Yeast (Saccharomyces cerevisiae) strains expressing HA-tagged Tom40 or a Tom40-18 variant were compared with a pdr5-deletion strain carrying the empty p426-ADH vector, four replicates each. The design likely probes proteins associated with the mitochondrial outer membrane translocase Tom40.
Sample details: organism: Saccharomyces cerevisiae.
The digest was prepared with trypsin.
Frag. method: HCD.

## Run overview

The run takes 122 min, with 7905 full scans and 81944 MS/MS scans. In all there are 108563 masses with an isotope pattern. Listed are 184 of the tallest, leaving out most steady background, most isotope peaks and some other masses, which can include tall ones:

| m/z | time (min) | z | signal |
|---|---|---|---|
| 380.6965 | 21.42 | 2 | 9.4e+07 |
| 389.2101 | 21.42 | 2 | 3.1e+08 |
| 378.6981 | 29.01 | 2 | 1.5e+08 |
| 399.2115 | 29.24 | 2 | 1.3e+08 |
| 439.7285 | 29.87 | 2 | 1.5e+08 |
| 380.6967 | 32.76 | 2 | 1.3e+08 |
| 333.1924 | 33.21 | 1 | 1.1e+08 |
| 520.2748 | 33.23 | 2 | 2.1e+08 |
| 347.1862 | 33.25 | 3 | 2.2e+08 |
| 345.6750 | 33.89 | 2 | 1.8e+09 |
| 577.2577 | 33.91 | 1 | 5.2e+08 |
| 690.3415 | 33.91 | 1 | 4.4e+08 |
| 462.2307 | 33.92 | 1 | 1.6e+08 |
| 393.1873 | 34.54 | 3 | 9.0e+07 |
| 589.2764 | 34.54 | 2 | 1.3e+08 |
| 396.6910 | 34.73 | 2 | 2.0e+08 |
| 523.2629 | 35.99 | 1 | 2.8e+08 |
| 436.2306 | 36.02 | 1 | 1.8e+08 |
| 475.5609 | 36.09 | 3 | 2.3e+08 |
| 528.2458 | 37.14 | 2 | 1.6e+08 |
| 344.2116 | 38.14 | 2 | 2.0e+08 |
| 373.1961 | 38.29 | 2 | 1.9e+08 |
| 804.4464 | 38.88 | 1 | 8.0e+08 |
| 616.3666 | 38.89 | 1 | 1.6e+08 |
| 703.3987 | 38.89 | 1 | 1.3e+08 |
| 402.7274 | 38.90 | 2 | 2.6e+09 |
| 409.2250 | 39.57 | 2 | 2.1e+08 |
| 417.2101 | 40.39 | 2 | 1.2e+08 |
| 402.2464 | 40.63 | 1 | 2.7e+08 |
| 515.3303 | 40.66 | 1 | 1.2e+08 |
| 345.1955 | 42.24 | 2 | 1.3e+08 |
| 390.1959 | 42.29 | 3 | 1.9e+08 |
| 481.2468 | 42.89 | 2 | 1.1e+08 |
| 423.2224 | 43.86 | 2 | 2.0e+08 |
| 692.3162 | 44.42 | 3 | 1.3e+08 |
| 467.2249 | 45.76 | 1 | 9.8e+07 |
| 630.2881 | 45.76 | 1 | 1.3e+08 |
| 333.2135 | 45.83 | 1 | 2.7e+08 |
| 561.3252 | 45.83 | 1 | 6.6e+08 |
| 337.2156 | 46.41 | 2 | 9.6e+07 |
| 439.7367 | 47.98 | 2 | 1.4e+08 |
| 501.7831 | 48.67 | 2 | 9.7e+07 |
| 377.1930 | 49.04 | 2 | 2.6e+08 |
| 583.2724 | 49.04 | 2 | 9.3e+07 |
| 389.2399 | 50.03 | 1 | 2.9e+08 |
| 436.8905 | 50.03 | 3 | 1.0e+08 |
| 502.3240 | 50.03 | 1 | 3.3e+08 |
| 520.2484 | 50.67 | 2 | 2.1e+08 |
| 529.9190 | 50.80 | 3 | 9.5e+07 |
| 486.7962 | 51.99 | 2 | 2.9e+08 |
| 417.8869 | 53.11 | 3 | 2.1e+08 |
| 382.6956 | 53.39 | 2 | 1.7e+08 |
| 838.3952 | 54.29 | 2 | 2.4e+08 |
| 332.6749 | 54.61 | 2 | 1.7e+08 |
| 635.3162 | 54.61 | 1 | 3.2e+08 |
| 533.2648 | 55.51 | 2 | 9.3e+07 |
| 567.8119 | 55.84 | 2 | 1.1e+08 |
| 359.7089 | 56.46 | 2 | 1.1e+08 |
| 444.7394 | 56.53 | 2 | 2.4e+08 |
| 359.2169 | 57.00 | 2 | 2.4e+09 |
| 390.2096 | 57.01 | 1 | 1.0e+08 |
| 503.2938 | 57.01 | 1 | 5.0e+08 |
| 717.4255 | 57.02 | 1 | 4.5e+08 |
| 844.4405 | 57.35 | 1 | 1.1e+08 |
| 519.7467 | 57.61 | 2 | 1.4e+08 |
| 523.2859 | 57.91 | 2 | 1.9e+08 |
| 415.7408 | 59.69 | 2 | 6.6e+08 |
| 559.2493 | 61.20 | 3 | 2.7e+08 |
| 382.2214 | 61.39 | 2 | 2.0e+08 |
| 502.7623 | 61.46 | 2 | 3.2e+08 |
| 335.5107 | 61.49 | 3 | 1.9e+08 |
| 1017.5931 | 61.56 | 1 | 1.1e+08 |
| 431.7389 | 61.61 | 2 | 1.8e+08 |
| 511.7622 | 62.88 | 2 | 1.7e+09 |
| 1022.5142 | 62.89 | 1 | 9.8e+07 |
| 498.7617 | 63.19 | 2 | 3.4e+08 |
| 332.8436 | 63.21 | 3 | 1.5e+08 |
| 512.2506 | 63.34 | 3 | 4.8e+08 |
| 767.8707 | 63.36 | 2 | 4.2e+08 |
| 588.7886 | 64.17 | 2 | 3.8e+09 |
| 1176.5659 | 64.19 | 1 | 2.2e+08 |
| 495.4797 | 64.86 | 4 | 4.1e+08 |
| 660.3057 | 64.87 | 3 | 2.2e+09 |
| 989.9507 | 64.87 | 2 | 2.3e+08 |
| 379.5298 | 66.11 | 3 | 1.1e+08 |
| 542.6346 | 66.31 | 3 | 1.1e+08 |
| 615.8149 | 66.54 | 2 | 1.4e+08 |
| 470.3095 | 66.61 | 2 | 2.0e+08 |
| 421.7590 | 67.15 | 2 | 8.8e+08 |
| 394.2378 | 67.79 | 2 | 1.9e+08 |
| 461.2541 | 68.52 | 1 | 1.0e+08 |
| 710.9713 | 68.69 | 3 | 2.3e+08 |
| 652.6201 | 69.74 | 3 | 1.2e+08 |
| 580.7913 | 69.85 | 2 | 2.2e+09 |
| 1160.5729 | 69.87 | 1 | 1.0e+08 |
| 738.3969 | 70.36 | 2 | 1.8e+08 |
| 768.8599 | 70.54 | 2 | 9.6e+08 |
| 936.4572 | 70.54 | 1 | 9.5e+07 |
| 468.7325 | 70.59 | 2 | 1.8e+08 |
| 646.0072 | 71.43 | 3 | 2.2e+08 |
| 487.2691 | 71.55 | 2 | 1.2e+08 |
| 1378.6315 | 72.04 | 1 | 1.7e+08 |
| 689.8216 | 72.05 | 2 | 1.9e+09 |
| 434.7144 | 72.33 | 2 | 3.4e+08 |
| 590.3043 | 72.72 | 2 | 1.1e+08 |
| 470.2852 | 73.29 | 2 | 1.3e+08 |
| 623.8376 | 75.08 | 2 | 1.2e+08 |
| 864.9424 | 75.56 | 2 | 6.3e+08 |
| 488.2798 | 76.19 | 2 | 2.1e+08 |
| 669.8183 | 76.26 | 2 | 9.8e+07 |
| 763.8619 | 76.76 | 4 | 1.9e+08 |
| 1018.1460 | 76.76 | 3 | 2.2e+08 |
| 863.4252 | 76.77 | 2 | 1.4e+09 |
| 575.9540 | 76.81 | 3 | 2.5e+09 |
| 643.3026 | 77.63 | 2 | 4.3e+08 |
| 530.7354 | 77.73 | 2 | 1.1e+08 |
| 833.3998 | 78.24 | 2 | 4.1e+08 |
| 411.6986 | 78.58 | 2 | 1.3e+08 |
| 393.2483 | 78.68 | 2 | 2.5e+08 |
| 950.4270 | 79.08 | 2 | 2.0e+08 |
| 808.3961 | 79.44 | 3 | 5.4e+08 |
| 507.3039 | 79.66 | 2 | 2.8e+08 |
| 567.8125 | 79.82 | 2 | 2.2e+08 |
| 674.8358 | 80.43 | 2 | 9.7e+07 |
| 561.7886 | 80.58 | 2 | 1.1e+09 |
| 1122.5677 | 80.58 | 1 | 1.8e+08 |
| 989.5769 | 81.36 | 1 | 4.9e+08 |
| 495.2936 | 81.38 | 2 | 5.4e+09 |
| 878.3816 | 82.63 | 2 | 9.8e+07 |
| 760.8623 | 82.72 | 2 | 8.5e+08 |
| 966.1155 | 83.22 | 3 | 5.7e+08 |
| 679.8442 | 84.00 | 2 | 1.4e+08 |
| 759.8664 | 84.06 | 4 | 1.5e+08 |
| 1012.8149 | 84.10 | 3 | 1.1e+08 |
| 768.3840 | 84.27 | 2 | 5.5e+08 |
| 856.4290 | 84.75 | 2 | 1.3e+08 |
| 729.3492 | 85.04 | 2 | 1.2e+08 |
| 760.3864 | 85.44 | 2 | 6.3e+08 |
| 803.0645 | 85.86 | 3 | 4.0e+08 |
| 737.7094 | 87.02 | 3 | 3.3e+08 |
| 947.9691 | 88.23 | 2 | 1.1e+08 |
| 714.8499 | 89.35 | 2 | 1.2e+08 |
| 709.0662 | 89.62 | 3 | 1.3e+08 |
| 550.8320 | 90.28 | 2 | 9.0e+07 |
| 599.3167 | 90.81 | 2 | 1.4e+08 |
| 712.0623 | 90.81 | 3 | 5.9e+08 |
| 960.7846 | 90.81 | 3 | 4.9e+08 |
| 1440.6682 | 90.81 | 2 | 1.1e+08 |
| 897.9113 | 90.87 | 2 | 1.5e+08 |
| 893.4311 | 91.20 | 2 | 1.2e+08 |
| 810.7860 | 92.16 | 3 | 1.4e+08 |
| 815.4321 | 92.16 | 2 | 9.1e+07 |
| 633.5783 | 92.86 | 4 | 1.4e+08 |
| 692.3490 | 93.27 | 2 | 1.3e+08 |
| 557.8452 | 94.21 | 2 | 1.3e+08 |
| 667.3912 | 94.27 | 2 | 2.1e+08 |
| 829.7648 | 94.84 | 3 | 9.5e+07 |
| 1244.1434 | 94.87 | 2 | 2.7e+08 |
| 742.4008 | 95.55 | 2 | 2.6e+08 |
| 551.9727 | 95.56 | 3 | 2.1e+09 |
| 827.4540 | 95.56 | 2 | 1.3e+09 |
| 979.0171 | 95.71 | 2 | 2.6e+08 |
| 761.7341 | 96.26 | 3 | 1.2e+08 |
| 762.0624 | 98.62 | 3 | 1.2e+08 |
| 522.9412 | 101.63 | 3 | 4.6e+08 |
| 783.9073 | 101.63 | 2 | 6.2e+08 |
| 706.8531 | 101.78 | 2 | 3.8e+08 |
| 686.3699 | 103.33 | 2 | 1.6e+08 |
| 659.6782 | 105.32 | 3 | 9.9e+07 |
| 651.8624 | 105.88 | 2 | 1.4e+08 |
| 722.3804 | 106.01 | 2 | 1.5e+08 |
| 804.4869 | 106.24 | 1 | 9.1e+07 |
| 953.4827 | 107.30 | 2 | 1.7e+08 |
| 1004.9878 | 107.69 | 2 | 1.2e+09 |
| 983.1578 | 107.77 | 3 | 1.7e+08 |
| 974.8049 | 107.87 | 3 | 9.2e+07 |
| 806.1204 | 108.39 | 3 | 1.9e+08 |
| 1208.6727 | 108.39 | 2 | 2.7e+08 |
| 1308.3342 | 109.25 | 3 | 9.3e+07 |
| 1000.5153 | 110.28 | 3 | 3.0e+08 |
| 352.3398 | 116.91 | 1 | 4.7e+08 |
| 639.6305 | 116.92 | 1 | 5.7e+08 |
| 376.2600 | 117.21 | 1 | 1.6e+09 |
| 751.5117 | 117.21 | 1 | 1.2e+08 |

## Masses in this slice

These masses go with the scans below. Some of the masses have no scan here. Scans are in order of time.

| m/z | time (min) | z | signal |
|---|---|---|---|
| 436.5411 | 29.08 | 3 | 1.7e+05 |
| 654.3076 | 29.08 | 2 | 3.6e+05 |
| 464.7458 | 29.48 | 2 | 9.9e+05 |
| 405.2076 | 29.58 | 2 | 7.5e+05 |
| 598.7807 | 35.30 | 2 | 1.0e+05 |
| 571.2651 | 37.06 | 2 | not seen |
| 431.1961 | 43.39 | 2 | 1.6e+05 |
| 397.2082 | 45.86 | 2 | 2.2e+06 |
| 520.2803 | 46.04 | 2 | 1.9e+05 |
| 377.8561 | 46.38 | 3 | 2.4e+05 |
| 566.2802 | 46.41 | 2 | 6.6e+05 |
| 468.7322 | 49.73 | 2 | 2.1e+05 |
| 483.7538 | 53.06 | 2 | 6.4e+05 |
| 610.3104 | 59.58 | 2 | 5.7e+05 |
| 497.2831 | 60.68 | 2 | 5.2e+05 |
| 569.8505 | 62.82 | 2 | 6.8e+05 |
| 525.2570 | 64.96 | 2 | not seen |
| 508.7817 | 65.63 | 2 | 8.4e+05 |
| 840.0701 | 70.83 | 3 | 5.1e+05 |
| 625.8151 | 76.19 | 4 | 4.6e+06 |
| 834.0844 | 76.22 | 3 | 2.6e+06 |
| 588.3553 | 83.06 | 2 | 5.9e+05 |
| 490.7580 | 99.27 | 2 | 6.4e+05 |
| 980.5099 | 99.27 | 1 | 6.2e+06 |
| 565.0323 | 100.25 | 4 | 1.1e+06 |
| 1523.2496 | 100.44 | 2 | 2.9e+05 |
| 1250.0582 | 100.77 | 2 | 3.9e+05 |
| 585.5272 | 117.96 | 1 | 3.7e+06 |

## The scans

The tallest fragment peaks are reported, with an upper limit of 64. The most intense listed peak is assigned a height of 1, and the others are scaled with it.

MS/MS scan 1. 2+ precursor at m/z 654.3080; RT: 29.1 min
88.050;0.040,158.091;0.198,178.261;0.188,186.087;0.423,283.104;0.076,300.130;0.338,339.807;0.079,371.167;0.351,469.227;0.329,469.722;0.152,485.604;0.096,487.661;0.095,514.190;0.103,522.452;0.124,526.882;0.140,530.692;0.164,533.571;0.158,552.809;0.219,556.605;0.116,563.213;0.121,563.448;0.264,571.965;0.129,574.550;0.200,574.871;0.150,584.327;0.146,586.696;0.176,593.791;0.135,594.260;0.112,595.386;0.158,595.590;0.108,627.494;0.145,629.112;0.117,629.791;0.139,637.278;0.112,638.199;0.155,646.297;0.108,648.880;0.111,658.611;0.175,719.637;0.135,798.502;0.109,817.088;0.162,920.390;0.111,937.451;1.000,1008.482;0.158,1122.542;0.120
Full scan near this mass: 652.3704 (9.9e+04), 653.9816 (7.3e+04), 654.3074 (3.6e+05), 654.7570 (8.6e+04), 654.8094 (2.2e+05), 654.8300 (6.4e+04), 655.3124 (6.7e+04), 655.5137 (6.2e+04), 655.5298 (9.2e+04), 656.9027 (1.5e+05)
Top hit: NANAPGEAGHQNK
Certainty: 90%
Ion assignments: 158.091: a2 | 186.087: b2 | 283.104: b3-NH3 | 300.130: b3 | 371.167: b4 | 469.227: y9++ | 937.451: y9 | 1008.482: y10 | 1122.542: y11

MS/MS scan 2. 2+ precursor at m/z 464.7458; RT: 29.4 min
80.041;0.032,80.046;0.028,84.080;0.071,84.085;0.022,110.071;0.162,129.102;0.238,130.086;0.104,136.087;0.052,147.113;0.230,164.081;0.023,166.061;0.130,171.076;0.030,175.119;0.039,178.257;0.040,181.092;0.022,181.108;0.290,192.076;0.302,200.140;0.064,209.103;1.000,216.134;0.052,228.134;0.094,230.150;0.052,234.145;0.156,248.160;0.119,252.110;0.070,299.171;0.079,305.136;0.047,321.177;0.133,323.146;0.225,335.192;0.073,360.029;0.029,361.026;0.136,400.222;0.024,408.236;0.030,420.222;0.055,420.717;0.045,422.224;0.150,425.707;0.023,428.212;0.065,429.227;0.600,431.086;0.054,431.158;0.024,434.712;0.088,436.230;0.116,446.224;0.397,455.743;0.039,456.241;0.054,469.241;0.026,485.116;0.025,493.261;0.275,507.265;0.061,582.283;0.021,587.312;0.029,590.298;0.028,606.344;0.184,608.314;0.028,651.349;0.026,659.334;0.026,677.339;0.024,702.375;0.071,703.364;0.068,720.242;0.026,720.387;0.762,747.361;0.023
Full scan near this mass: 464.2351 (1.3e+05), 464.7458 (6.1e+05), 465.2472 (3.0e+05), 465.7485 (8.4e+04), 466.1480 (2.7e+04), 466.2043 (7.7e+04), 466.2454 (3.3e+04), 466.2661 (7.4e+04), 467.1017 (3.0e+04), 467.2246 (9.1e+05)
Top hit: AHNIATSSK
Certainty: 99%
Ion assignments: 84.080: K-NH3 immonium | 110.071: H immonium | 129.102: y1-H2O | 130.086: y1-NH3 | 147.113: y1 | 181.108: a2 | 200.140: int. NI-CO | 209.103: b2 | 216.134: y2-H2O | 228.134: int. NI | 234.145: y2 | 252.110: int. HN | 299.171: int. NIA | 305.136: b3-H2O | 321.177: y3 | 323.146: b3 | 400.222: int. NIAT | 408.236: a4 | 420.222: y8-H2O++ | 420.717: y8-NH3++ | 422.224: y4 | 429.227: y8++ | 436.230: b4 | 455.743: p-H2O++ | 493.261: y5 | 507.265: b5 | 590.298: b6-H2O | 606.344: y6 | 608.314: b6 | 677.339: b7-H2O | 702.375: y7-H2O | 703.364: y7-NH3 | 720.387: y7

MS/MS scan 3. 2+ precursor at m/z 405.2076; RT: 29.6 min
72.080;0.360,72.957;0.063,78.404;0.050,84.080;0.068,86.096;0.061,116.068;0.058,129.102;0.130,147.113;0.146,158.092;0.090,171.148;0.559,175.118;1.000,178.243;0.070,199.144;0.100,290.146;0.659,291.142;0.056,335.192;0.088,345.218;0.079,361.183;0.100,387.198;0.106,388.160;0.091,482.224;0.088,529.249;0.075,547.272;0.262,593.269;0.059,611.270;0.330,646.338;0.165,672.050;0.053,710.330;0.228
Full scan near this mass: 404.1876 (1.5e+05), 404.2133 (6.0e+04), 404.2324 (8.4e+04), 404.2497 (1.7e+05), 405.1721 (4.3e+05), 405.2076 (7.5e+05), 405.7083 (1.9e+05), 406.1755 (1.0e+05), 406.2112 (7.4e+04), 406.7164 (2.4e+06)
Top hit: VVEM(ox)STK
Certainty: 99%
Ion assignments: 72.080: V immonium | 84.080: K-NH3 immonium | 129.102: y1-H2O | 147.113: y1 | 171.148: a2 | 199.144: b2 | 335.192: y3 | 482.224: y4 | 547.272: y5-CH4SO | 611.270: y5 | 646.338: y6-CH4SO

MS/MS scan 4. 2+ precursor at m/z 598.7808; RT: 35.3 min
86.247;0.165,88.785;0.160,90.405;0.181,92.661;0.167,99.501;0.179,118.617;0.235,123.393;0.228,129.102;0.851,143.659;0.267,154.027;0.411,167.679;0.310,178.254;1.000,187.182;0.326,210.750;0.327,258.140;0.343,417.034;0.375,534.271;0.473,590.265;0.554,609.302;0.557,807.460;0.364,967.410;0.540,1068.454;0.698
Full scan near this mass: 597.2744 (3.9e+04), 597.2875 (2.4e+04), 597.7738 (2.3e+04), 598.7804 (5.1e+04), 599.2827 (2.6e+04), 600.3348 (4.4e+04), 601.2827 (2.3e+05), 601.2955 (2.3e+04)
Top hit: KTENDFNNSK
Certainty: 90%
Ion assignments: 129.102: y1-H2O | 590.265: p-NH3++ | 609.302: y5 | 967.410: y8 | 1068.454: y9

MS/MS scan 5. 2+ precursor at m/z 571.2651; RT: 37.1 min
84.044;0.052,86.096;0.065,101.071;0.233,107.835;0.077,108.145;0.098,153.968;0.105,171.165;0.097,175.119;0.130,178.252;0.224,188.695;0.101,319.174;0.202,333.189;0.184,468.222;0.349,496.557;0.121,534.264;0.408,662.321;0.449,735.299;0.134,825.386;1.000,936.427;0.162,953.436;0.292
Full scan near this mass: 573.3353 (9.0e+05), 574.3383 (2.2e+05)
Top hit: TSQYQNTSGR
Certainty: 99%
Ion assignments: 84.044: Q-NH3 immonium | 101.071: Q immonium | 175.119: y1 | 319.174: y3 | 468.222: y8-H2O++ | 534.264: y5 | 662.321: y6 | 825.386: y7 | 936.427: y8-NH3 | 953.436: y8

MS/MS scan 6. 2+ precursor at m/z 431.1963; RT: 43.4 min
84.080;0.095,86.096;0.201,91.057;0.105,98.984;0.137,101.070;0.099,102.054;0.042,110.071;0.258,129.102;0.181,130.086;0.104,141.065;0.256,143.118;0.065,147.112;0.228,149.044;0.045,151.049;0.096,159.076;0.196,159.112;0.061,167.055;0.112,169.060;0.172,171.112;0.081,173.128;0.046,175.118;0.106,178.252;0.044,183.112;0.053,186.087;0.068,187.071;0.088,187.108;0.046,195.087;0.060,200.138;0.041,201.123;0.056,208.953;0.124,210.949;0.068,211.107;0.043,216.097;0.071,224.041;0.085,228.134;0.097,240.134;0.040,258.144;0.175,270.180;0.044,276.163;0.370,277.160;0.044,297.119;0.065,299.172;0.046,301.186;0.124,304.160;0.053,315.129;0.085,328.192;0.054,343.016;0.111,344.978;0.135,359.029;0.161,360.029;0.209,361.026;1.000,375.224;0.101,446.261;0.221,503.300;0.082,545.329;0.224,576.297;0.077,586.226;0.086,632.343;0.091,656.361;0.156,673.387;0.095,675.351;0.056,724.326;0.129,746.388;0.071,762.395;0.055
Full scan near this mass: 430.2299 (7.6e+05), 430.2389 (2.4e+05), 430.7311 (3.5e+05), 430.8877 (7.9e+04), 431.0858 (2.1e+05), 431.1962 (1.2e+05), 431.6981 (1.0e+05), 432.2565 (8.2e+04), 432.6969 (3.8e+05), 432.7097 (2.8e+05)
Top hit: HGEFDTR
Certainty: 90%
Ion assignments: 102.054: E immonium | 110.071: H immonium | 175.118: y1 | 195.087: b2 | 276.163: y2 | 586.226: b5 | 724.326: y6

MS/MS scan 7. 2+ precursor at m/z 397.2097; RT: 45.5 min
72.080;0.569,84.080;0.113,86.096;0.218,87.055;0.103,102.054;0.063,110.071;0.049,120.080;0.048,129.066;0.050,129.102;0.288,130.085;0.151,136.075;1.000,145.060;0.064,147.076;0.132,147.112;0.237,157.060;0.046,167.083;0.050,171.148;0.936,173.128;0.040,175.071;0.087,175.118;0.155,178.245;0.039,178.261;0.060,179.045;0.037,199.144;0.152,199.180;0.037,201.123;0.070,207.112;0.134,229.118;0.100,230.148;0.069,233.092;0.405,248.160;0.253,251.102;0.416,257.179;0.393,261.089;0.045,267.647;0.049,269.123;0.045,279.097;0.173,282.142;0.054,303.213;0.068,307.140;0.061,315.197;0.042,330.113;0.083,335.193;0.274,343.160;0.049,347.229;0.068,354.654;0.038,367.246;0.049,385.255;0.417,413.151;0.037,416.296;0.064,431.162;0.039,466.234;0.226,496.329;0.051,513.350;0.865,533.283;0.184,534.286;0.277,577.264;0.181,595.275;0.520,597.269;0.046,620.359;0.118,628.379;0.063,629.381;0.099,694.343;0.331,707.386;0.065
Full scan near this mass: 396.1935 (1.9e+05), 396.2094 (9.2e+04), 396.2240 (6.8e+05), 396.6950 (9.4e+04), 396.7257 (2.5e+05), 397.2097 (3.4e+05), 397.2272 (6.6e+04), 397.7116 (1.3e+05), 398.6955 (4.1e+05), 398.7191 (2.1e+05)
Compared with scan 3, the neutral mass is about 16.00 Da lighter. Recurring here: scan 3's b2, y1 and y3. Moved by the same mass: scan 3's y4 to 466.234, y5 to 595.275.
Top hit: VVEMSTK
Certainty: 99%
Ion assignments: 72.080: V immonium | 84.080: K-NH3 immonium | 102.054: E immonium | 129.102: y1-H2O | 130.085: y1-NH3 | 147.112: y1 | 171.148: a2 | 199.144: b2 | 230.148: y2-H2O | 248.160: y2 | 335.193: y3 | 466.234: y4 | 577.264: y5-H2O | 595.275: y5 | 694.343: y6

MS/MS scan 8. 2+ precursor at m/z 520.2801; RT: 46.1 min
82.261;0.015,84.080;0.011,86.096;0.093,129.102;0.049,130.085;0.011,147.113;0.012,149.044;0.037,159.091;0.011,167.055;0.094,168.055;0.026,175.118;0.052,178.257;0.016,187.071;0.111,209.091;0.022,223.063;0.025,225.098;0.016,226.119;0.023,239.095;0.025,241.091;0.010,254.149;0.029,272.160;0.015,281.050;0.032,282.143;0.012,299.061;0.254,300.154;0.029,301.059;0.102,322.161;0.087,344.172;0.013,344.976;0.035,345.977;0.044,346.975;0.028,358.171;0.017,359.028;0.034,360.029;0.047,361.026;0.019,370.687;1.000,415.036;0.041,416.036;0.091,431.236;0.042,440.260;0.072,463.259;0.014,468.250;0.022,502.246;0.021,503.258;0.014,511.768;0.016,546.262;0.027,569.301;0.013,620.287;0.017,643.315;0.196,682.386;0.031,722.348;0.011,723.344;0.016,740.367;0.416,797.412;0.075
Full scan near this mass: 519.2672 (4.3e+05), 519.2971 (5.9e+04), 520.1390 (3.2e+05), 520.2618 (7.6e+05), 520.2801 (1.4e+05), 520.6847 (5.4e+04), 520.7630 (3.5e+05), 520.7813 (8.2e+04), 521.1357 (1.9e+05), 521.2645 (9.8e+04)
Top hit: NKDLEPPAR
Certainty: 90%
Ion assignments: 84.080: K-NH3 immonium | 86.096: L/I immonium | 175.118: y1 | 226.119: b2-NH3 | 358.171: b3 | 440.260: y4 | 463.259: y8++ | 511.768: p-NH3++ | 569.301: y5 | 682.386: y6 | 797.412: y7
Looks chimeric with: EGIPPDQQR [z=2] - 187.071: b2 | 300.154: b3 | 431.236: y3 | 546.262: y4 | 643.315: y5 | 740.367: y6

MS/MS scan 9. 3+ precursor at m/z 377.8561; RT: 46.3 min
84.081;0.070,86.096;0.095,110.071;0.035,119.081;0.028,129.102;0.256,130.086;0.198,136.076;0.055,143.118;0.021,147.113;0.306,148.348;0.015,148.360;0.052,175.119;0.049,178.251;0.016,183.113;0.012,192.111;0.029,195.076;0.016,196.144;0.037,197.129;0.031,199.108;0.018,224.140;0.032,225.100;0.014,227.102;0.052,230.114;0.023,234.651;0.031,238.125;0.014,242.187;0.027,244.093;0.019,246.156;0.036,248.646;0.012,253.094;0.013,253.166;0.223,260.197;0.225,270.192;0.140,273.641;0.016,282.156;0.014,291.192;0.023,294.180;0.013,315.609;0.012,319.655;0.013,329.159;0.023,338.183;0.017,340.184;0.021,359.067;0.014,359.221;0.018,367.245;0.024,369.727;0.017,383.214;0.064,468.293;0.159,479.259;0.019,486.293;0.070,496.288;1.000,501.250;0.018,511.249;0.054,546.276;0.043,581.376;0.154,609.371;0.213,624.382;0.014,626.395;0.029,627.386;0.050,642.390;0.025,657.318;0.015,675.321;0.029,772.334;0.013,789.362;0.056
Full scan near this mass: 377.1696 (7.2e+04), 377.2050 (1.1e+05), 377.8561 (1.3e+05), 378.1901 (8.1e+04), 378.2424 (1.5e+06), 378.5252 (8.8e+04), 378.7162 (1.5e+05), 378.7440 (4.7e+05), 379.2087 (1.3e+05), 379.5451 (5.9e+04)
Top hit: TQINEYHAR
Certainty: 90%
Ion assignments: 86.096: L/I immonium | 110.071: H immonium | 136.076: Y immonium | 175.119: y1 | 192.111: y3++ | 230.114: b2 | 246.156: y2 | 273.641: y4++ | 329.159: y5-H2O++ | 383.214: y3 | 546.276: y4 | 675.321: y5 | 772.334: y6-NH3 | 789.362: y6

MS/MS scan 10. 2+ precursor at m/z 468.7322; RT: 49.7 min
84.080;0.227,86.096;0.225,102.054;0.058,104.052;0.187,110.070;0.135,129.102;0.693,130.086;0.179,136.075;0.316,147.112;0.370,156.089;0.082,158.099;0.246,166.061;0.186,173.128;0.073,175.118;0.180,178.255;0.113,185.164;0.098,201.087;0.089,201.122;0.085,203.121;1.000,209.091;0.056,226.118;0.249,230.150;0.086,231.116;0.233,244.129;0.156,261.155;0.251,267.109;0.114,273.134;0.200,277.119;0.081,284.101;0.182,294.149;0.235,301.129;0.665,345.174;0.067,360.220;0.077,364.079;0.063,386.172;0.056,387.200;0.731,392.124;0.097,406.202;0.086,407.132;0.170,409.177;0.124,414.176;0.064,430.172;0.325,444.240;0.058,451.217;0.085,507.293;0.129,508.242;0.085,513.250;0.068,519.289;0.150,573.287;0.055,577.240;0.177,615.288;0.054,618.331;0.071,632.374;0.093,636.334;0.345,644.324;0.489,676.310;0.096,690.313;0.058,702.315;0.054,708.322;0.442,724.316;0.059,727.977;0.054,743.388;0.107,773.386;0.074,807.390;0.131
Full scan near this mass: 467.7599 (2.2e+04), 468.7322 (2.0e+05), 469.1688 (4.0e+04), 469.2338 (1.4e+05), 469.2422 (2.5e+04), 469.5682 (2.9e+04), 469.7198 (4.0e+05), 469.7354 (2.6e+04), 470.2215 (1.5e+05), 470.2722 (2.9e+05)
Top hit: YHEFVNK
Certainty: 99%
Ion assignments: 84.080: K-NH3 immonium | 102.054: E immonium | 110.070: H immonium | 129.102: y1-H2O | 130.086: y1-NH3 | 136.075: Y immonium | 147.112: y1 | 244.129: y2-NH3 | 261.155: y2 | 273.134: a2 | 301.129: b2 | 360.220: y3 | 387.200: y6++ | 414.176: int. HEF | 430.172: b3 | 507.293: y4 | 577.240: b4 | 618.331: y5-H2O | 636.334: y5 | 676.310: b5 | 773.386: y6

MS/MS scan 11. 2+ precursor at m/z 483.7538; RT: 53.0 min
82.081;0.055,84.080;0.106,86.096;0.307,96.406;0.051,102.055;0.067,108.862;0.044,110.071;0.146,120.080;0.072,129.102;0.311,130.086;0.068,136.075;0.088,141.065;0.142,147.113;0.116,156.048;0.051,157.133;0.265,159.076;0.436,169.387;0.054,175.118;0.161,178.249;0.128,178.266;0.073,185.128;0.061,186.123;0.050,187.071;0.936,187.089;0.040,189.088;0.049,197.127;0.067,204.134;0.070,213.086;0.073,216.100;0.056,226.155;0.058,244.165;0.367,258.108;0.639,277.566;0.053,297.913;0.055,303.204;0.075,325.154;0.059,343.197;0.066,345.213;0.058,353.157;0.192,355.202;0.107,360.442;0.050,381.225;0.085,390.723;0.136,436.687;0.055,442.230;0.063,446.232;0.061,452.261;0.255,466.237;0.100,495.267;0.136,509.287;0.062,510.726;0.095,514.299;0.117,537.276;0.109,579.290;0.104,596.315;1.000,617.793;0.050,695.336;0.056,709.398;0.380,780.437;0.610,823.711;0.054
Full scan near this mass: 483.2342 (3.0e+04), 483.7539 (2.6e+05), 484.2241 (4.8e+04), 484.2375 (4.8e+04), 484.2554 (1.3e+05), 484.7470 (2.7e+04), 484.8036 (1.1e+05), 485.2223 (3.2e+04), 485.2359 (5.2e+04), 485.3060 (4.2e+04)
Top hit: GEAITNHPK
Certainty: 99%
Ion assignments: 84.080: K-NH3 immonium | 86.096: L/I immonium | 102.055: E immonium | 110.071: H immonium | 129.102: y1-H2O | 130.086: y1-NH3 | 147.113: y1 | 157.133: int. AI-CO | 159.076: a2 | 185.128: int. AI | 187.071: b2 | 216.100: int. TN | 226.155: y2-H2O | 244.165: y2 | 258.108: b3 | 353.157: int. TNH | 355.202: y6++ | 381.225: y3 | 390.723: y7++ | 466.237: int. ITNH | 495.267: y4 | 579.290: y5-NH3 | 596.315: y5 | 709.398: y6 | 780.437: y7

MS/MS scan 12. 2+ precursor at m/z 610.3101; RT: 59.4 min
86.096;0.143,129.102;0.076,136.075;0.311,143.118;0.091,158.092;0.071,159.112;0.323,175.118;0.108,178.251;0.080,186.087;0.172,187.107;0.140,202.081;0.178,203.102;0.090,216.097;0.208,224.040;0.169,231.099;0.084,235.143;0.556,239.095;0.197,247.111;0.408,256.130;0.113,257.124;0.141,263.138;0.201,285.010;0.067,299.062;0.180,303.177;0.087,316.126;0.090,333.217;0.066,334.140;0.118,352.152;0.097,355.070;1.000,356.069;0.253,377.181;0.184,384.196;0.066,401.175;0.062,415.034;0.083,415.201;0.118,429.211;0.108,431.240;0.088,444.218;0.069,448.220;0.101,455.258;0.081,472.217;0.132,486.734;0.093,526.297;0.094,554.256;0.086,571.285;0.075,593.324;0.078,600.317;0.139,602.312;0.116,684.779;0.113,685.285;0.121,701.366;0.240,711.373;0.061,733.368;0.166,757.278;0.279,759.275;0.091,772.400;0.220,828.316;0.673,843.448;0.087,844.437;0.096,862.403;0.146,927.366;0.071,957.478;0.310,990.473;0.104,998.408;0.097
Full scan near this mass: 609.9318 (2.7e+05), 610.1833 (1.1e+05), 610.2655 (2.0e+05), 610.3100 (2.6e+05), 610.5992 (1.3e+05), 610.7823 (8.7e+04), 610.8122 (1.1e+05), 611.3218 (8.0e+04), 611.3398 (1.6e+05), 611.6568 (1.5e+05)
Top hit: YVNAATGKPAPM
Certainty: 99%
Ion assignments: 136.075: Y immonium | 235.143: a2 | 247.111: y2 | 257.124: int. NAA | 263.138: b2 | 377.181: b3 | 415.201: y4 | 448.220: b4 | 600.317: y6 | 701.366: y7 | 772.400: y8 | 843.448: y9 | 957.478: y10

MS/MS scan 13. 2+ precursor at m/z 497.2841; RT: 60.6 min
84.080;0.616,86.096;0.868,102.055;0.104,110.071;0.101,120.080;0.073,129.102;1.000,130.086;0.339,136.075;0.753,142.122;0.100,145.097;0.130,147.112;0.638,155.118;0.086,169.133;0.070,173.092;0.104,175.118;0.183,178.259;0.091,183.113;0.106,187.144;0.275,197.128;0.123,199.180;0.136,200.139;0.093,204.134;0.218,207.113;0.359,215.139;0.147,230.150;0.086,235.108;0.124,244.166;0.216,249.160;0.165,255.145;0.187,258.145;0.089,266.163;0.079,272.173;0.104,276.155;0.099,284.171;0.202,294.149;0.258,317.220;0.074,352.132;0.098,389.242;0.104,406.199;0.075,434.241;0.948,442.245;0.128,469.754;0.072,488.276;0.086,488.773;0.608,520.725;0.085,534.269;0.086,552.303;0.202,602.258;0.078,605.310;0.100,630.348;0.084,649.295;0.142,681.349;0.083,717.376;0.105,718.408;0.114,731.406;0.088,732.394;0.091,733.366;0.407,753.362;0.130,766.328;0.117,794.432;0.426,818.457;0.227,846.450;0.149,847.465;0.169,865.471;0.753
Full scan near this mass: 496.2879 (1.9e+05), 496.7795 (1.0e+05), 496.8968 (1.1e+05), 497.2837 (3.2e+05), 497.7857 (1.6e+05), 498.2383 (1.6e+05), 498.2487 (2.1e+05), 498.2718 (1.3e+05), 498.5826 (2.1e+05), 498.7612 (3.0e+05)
Top hit: KALEYLEK
Certainty: 99%
Ion assignments: 84.080: K-NH3 immonium | 86.096: L/I immonium | 102.055: E immonium | 129.102: y1-H2O | 130.086: y1-NH3 | 136.075: Y immonium | 147.112: y1 | 183.113: b2-NH3 | 200.139: b2 | 258.145: y2-H2O | 276.155: y2 | 389.242: y3 | 406.199: int. LEY | 488.276: p-H2O++ | 488.773: p-NH3++ | 552.303: y4 | 681.349: y5 | 718.408: b6 | 794.432: y6 | 847.465: b7 | 865.471: y7

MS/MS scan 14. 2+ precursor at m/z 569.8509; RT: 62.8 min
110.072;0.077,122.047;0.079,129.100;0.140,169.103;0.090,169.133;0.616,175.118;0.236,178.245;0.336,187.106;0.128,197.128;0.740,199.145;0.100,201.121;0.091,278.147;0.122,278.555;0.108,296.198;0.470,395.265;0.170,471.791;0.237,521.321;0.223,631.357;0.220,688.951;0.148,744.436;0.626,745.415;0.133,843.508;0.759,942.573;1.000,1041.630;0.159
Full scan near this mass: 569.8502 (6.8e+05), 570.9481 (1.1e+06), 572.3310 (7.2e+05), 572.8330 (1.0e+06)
Top hit: PVVVINKVDR
Certainty: 99%
Ion assignments: 169.133: a2 | 175.118: y1 | 197.128: b2 | 199.145: int. VV | 296.198: b3 | 395.265: b4 | 471.791: y8++ | 521.321: y9++ | 631.357: y5 | 744.436: y6 | 843.508: y7 | 942.573: y8 | 1041.630: y9

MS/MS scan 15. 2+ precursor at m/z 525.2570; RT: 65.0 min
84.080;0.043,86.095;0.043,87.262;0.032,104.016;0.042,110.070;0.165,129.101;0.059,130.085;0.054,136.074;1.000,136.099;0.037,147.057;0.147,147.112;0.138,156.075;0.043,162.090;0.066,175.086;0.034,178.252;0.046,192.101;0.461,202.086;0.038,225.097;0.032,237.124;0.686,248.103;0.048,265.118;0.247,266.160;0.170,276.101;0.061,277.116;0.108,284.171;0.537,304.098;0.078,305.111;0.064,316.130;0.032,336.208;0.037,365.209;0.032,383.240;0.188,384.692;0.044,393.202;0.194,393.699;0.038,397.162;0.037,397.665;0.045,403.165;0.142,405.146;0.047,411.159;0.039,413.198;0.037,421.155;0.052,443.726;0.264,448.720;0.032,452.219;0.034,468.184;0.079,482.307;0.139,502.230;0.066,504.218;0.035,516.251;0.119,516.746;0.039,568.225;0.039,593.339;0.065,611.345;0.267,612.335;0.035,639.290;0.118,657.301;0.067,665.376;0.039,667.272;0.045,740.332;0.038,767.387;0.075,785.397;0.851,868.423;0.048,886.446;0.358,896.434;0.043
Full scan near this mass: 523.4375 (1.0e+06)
Top hit: YTC[+71.0371]EVVHK
Certainty: 90%
Ion assignments: 84.080: K-NH3 immonium | 110.070: H immonium | 129.101: y1-H2O | 130.085: y1-NH3 | 136.074: Y immonium | 147.112: y1 | 237.124: a2 | 265.118: b2 | 266.160: y2-H2O | 276.101: int. TC[+71.0371] | 284.171: y2 | 383.240: y3 | 384.692: y6-NH3++ | 393.202: y6++ | 403.165: int. C[+71.0371]EV | 405.146: int. TC[+71.0371]E | 421.155: b3-H2O | 443.726: y7++ | 482.307: y4 | 502.230: int. C[+71.0371]EVV | 516.251: p-H2O++ | 516.746: p-NH3++ | 593.339: y5-H2O | 611.345: y5 | 667.272: b5 | 767.387: y6-H2O | 785.397: y6 | 868.423: y7-H2O | 886.446: y7

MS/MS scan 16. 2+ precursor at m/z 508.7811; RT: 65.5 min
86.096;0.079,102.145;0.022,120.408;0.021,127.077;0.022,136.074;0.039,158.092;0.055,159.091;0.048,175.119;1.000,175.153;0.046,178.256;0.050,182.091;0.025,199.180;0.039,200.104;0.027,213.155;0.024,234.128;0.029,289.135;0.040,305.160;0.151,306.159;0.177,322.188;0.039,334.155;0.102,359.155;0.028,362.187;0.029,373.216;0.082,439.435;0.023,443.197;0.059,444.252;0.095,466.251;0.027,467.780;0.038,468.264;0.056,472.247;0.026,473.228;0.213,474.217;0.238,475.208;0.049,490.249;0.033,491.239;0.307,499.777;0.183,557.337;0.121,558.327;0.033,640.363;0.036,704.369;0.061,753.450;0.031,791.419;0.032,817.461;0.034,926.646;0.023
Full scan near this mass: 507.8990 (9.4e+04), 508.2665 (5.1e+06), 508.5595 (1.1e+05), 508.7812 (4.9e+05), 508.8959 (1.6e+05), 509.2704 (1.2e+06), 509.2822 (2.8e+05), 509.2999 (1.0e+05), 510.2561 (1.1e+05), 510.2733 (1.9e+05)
Top hit: QALM(ox)LAPTR
Certainty: 99%
Ion assignments: 86.096: L/I immonium | 158.092: y1-NH3 | 175.119: y1 | 182.091: b2-H2O | 200.104: b2 | 373.216: y3 | 443.197: b4-NH3 | 444.252: y4 | 499.777: p-H2O++ | 557.337: y5 | 704.369: y6 | 817.461: y7

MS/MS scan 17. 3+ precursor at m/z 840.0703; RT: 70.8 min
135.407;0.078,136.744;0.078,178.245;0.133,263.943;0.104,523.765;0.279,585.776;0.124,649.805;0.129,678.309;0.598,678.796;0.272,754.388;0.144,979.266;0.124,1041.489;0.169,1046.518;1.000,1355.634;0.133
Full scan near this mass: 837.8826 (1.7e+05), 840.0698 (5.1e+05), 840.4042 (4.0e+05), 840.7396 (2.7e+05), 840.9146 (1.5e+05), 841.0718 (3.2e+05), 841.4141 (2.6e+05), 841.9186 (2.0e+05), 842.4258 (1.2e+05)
Top hit: unidentified

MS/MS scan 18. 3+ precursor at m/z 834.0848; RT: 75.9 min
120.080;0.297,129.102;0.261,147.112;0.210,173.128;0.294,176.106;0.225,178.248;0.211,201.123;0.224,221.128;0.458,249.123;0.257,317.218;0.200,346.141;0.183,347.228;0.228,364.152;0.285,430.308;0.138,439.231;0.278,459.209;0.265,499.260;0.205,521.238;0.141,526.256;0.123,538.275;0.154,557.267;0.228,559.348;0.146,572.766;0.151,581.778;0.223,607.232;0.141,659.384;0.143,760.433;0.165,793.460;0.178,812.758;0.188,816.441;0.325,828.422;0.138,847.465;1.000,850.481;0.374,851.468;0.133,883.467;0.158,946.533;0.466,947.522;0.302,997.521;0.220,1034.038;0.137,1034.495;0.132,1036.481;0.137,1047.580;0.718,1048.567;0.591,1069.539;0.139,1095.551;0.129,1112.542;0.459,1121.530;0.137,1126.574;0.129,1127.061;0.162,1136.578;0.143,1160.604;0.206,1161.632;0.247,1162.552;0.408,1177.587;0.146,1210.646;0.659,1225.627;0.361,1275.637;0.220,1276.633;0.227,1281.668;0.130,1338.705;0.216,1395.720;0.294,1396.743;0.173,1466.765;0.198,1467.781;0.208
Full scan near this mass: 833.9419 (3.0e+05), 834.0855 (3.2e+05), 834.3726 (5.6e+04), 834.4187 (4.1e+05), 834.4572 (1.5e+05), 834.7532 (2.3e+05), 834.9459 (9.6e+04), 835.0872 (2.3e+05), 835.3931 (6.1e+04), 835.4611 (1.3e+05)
Top hit: FTDAGDKPTTQIIDM(ox)GPHEIGIK
Certainty: 99%
Ion assignments: 120.080: F immonium | 129.102: y1-H2O | 147.112: y1 | 221.128: a2 | 249.123: b2 | 317.218: y3 | 346.141: b3-H2O | 364.152: b3 | 430.308: y4 | 499.260: y9++ | 559.348: y5 | 572.766: b11-H2O++ | 581.778: b11++ | 607.232: b6 | 793.460: y7 | 812.758: p-CH4SO+++ | 828.422: p-NH3+++ | 850.481: y8 | 851.468: y16-CH4SO++ | 883.467: y16++ | 947.522: y17++ | 997.521: y9 | 1034.495: b10 | 1112.542: y10 | 1126.574: y21++ | 1161.632: y11-CH4SO | 1162.552: b11 | 1177.587: b22++ | 1225.627: y11 | 1275.637: b12 | 1276.633: b12 M+1 | 1338.705: y12 | 1466.765: y13

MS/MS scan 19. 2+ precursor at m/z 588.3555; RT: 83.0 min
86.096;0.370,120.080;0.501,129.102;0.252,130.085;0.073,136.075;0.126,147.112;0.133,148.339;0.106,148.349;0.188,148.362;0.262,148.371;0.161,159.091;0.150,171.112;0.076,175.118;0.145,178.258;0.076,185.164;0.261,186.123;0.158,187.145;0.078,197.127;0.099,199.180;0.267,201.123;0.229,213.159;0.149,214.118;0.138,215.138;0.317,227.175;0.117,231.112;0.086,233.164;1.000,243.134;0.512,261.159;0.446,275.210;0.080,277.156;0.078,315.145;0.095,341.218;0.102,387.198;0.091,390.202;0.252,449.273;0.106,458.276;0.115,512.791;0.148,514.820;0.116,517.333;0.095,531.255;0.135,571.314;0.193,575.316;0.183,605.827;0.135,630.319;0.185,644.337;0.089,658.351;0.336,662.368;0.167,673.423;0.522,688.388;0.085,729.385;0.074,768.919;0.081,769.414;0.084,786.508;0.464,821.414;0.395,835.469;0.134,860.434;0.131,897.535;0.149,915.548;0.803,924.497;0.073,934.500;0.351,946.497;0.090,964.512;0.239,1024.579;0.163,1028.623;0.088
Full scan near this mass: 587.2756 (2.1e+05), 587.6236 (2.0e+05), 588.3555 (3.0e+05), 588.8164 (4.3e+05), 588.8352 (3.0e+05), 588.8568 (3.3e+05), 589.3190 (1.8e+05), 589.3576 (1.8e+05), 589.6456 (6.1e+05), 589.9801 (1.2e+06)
Top hit: FLEIGVELKK
Certainty: 99%
Ion assignments: 86.096: L/I immonium | 120.080: F immonium | 129.102: y1-H2O | 130.085: y1-NH3 | 147.112: y1 | 171.112: int. IG | 215.138: int. LE-CO | 233.164: a2 | 243.134: int. LE | 261.159: b2 | 275.210: y2 | 390.202: b3 | 449.273: y8-H2O++ | 458.276: y8++ | 514.820: y9++ | 517.333: y4 | 673.423: y6 | 786.508: y7 | 897.535: y8-H2O | 915.548: y8 | 1028.623: y9

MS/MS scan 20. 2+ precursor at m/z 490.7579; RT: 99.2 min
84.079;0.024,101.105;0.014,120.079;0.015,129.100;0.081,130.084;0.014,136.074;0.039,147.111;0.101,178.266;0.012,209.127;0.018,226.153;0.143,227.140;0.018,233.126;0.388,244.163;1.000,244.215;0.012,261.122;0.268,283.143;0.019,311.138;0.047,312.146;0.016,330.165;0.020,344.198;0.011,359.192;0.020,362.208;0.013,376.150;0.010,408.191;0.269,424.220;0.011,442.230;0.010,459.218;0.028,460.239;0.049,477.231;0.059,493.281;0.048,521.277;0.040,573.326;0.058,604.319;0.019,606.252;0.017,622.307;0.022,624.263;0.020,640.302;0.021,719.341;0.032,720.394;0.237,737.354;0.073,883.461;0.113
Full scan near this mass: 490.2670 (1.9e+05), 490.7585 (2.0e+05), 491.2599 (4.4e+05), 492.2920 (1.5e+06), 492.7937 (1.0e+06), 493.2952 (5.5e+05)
Top hit: PYFITDPK
Certainty: 99%
Ion assignments: 120.079: F immonium | 130.084: y1-NH3 | 136.074: Y immonium | 147.111: y1 | 226.153: y2-H2O | 227.140: y2-NH3 | 233.126: a2 | 244.163: y2 | 261.122: b2 | 283.143: int. YF-CO | 311.138: int. YF | 330.165: int. ITD | 344.198: int. FIT-H2O | 359.192: y3 | 362.208: int. FIT | 408.191: b3 | 424.220: int. YFI | 442.230: y7++ | 460.239: y4 | 477.231: int. FITD | 493.281: a4 | 521.277: b4 | 573.326: y5 | 604.319: b5-H2O | 719.341: b6-H2O | 720.394: y6 | 737.354: b6 | 883.461: y7

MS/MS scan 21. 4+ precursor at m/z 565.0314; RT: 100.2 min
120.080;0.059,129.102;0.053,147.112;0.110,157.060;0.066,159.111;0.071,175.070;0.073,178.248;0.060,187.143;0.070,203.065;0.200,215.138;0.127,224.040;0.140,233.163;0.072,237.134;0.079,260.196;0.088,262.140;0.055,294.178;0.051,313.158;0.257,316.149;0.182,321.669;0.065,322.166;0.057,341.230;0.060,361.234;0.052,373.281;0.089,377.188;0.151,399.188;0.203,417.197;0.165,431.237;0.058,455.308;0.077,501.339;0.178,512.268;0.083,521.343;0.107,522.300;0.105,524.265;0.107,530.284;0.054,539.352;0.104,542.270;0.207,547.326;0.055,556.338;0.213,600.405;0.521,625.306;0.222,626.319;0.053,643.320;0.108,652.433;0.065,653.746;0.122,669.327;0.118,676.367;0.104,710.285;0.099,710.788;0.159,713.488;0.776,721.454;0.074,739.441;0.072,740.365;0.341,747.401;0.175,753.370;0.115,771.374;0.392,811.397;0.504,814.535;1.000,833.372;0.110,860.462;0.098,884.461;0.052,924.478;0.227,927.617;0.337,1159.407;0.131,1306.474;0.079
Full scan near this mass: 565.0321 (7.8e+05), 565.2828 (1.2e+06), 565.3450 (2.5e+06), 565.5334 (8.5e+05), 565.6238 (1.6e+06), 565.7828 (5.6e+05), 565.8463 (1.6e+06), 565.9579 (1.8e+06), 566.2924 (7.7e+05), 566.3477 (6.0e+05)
Top hit: none found
Part of the spectrum fits: SDLTLVQILK [z=2] - 147.112: y1 | 203.065: b2 | 260.196: y2 | 316.149: b3 | 373.281: y3 | 417.197: b4 | 501.339: y4 | 530.284: b5 | 600.405: y5 | 713.488: y6 | 814.535: y7

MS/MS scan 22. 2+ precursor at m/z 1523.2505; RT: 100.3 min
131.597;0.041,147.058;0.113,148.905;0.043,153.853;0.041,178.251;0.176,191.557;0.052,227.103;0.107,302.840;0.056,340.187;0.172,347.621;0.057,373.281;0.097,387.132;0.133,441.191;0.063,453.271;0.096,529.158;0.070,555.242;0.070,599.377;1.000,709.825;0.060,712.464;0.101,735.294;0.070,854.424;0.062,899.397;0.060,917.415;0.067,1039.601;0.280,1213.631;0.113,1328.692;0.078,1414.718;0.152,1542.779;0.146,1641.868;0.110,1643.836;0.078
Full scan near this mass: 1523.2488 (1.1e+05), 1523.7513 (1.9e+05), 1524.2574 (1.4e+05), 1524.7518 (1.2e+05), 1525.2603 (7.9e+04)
Top hit: TIC[+71.0371]PDVENSQFVVQSNC[+71.0371]PETIPEILK
Certainty: 90%
Ion assignments: 227.103: int. PE | 340.187: int. IPE | 373.281: y3 | 387.132: int. C[+71.0371]PD | 453.271: int. IPEI | 555.242: int. PDVEN | 599.377: y5 | 712.464: y6 | 1039.601: y9 | 1213.631: y10 | 1414.718: y12 | 1542.779: y13 | 1641.868: y14

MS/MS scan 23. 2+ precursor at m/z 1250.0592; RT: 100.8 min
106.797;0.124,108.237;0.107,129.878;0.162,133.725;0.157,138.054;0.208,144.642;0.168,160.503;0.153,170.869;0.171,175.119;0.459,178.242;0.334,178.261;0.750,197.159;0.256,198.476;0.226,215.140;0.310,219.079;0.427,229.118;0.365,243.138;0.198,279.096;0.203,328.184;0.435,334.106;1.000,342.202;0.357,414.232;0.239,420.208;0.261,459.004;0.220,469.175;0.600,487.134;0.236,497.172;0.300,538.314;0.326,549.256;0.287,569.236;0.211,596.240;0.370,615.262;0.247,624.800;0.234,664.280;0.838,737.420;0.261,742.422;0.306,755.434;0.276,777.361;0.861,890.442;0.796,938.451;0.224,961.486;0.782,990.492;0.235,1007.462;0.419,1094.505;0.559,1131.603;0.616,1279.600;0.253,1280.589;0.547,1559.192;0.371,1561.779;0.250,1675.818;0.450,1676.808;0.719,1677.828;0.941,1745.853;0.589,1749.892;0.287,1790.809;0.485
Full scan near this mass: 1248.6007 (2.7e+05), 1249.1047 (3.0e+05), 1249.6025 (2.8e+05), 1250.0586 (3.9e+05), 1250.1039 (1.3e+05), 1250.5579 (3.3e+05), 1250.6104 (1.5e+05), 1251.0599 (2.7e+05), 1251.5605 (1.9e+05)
Top hit: AM(ox)DYVLDDNADEGLALLDESDAK
Certainty: 99%
Ion assignments: 219.079: b2 | 334.106: b3 | 342.202: int. LLD | 420.208: y4 | 469.175: a4 | 497.172: b4 | 549.256: y5 | 596.240: b5 | 664.280: y6 | 777.361: y7 | 890.442: y8 | 961.486: y9 | 1131.603: y11 | 1790.809: y17

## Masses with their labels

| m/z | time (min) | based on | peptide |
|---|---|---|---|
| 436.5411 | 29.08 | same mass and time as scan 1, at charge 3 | NANAPGEAGHQNK |
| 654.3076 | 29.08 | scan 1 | NANAPGEAGHQNK |
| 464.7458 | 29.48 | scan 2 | AHNIATSSK |
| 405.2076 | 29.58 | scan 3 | VVEM(ox)STK |
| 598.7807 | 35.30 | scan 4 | KTENDFNNSK |
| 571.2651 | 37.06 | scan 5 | TSQYQNTSGR |
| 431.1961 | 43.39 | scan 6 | HGEFDTR |
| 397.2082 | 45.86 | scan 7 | VVEMSTK |
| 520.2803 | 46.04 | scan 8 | NKDLEPPAR |
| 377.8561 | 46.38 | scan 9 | TQINEYHAR |
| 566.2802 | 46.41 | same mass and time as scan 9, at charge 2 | TQINEYHAR |
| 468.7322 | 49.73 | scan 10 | YHEFVNK |
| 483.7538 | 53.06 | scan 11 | GEAITNHPK |
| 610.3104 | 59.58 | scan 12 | YVNAATGKPAPM |
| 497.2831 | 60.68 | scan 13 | KALEYLEK |
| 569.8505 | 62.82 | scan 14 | PVVVINKVDR |
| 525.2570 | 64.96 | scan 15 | YTC[+71.0371]EVVHK |
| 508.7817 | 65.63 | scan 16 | QALM(ox)LAPTR |
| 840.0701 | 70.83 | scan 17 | unassigned |
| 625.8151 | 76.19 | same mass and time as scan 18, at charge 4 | FTDAGDKPTTQIIDM(ox)GPHEIGIK |
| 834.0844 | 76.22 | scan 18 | FTDAGDKPTTQIIDM(ox)GPHEIGIK |
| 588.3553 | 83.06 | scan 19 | FLEIGVELKK |
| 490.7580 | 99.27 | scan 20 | PYFITDPK |
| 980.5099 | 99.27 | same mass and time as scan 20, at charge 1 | PYFITDPK |
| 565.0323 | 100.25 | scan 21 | unassigned |
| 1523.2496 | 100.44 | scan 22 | TIC[+71.0371]PDVENSQFVVQSNC[+71.0371]PETIPEILK |
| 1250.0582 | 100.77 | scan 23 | AM(ox)DYVLDDNADEGLALLDESDAK |
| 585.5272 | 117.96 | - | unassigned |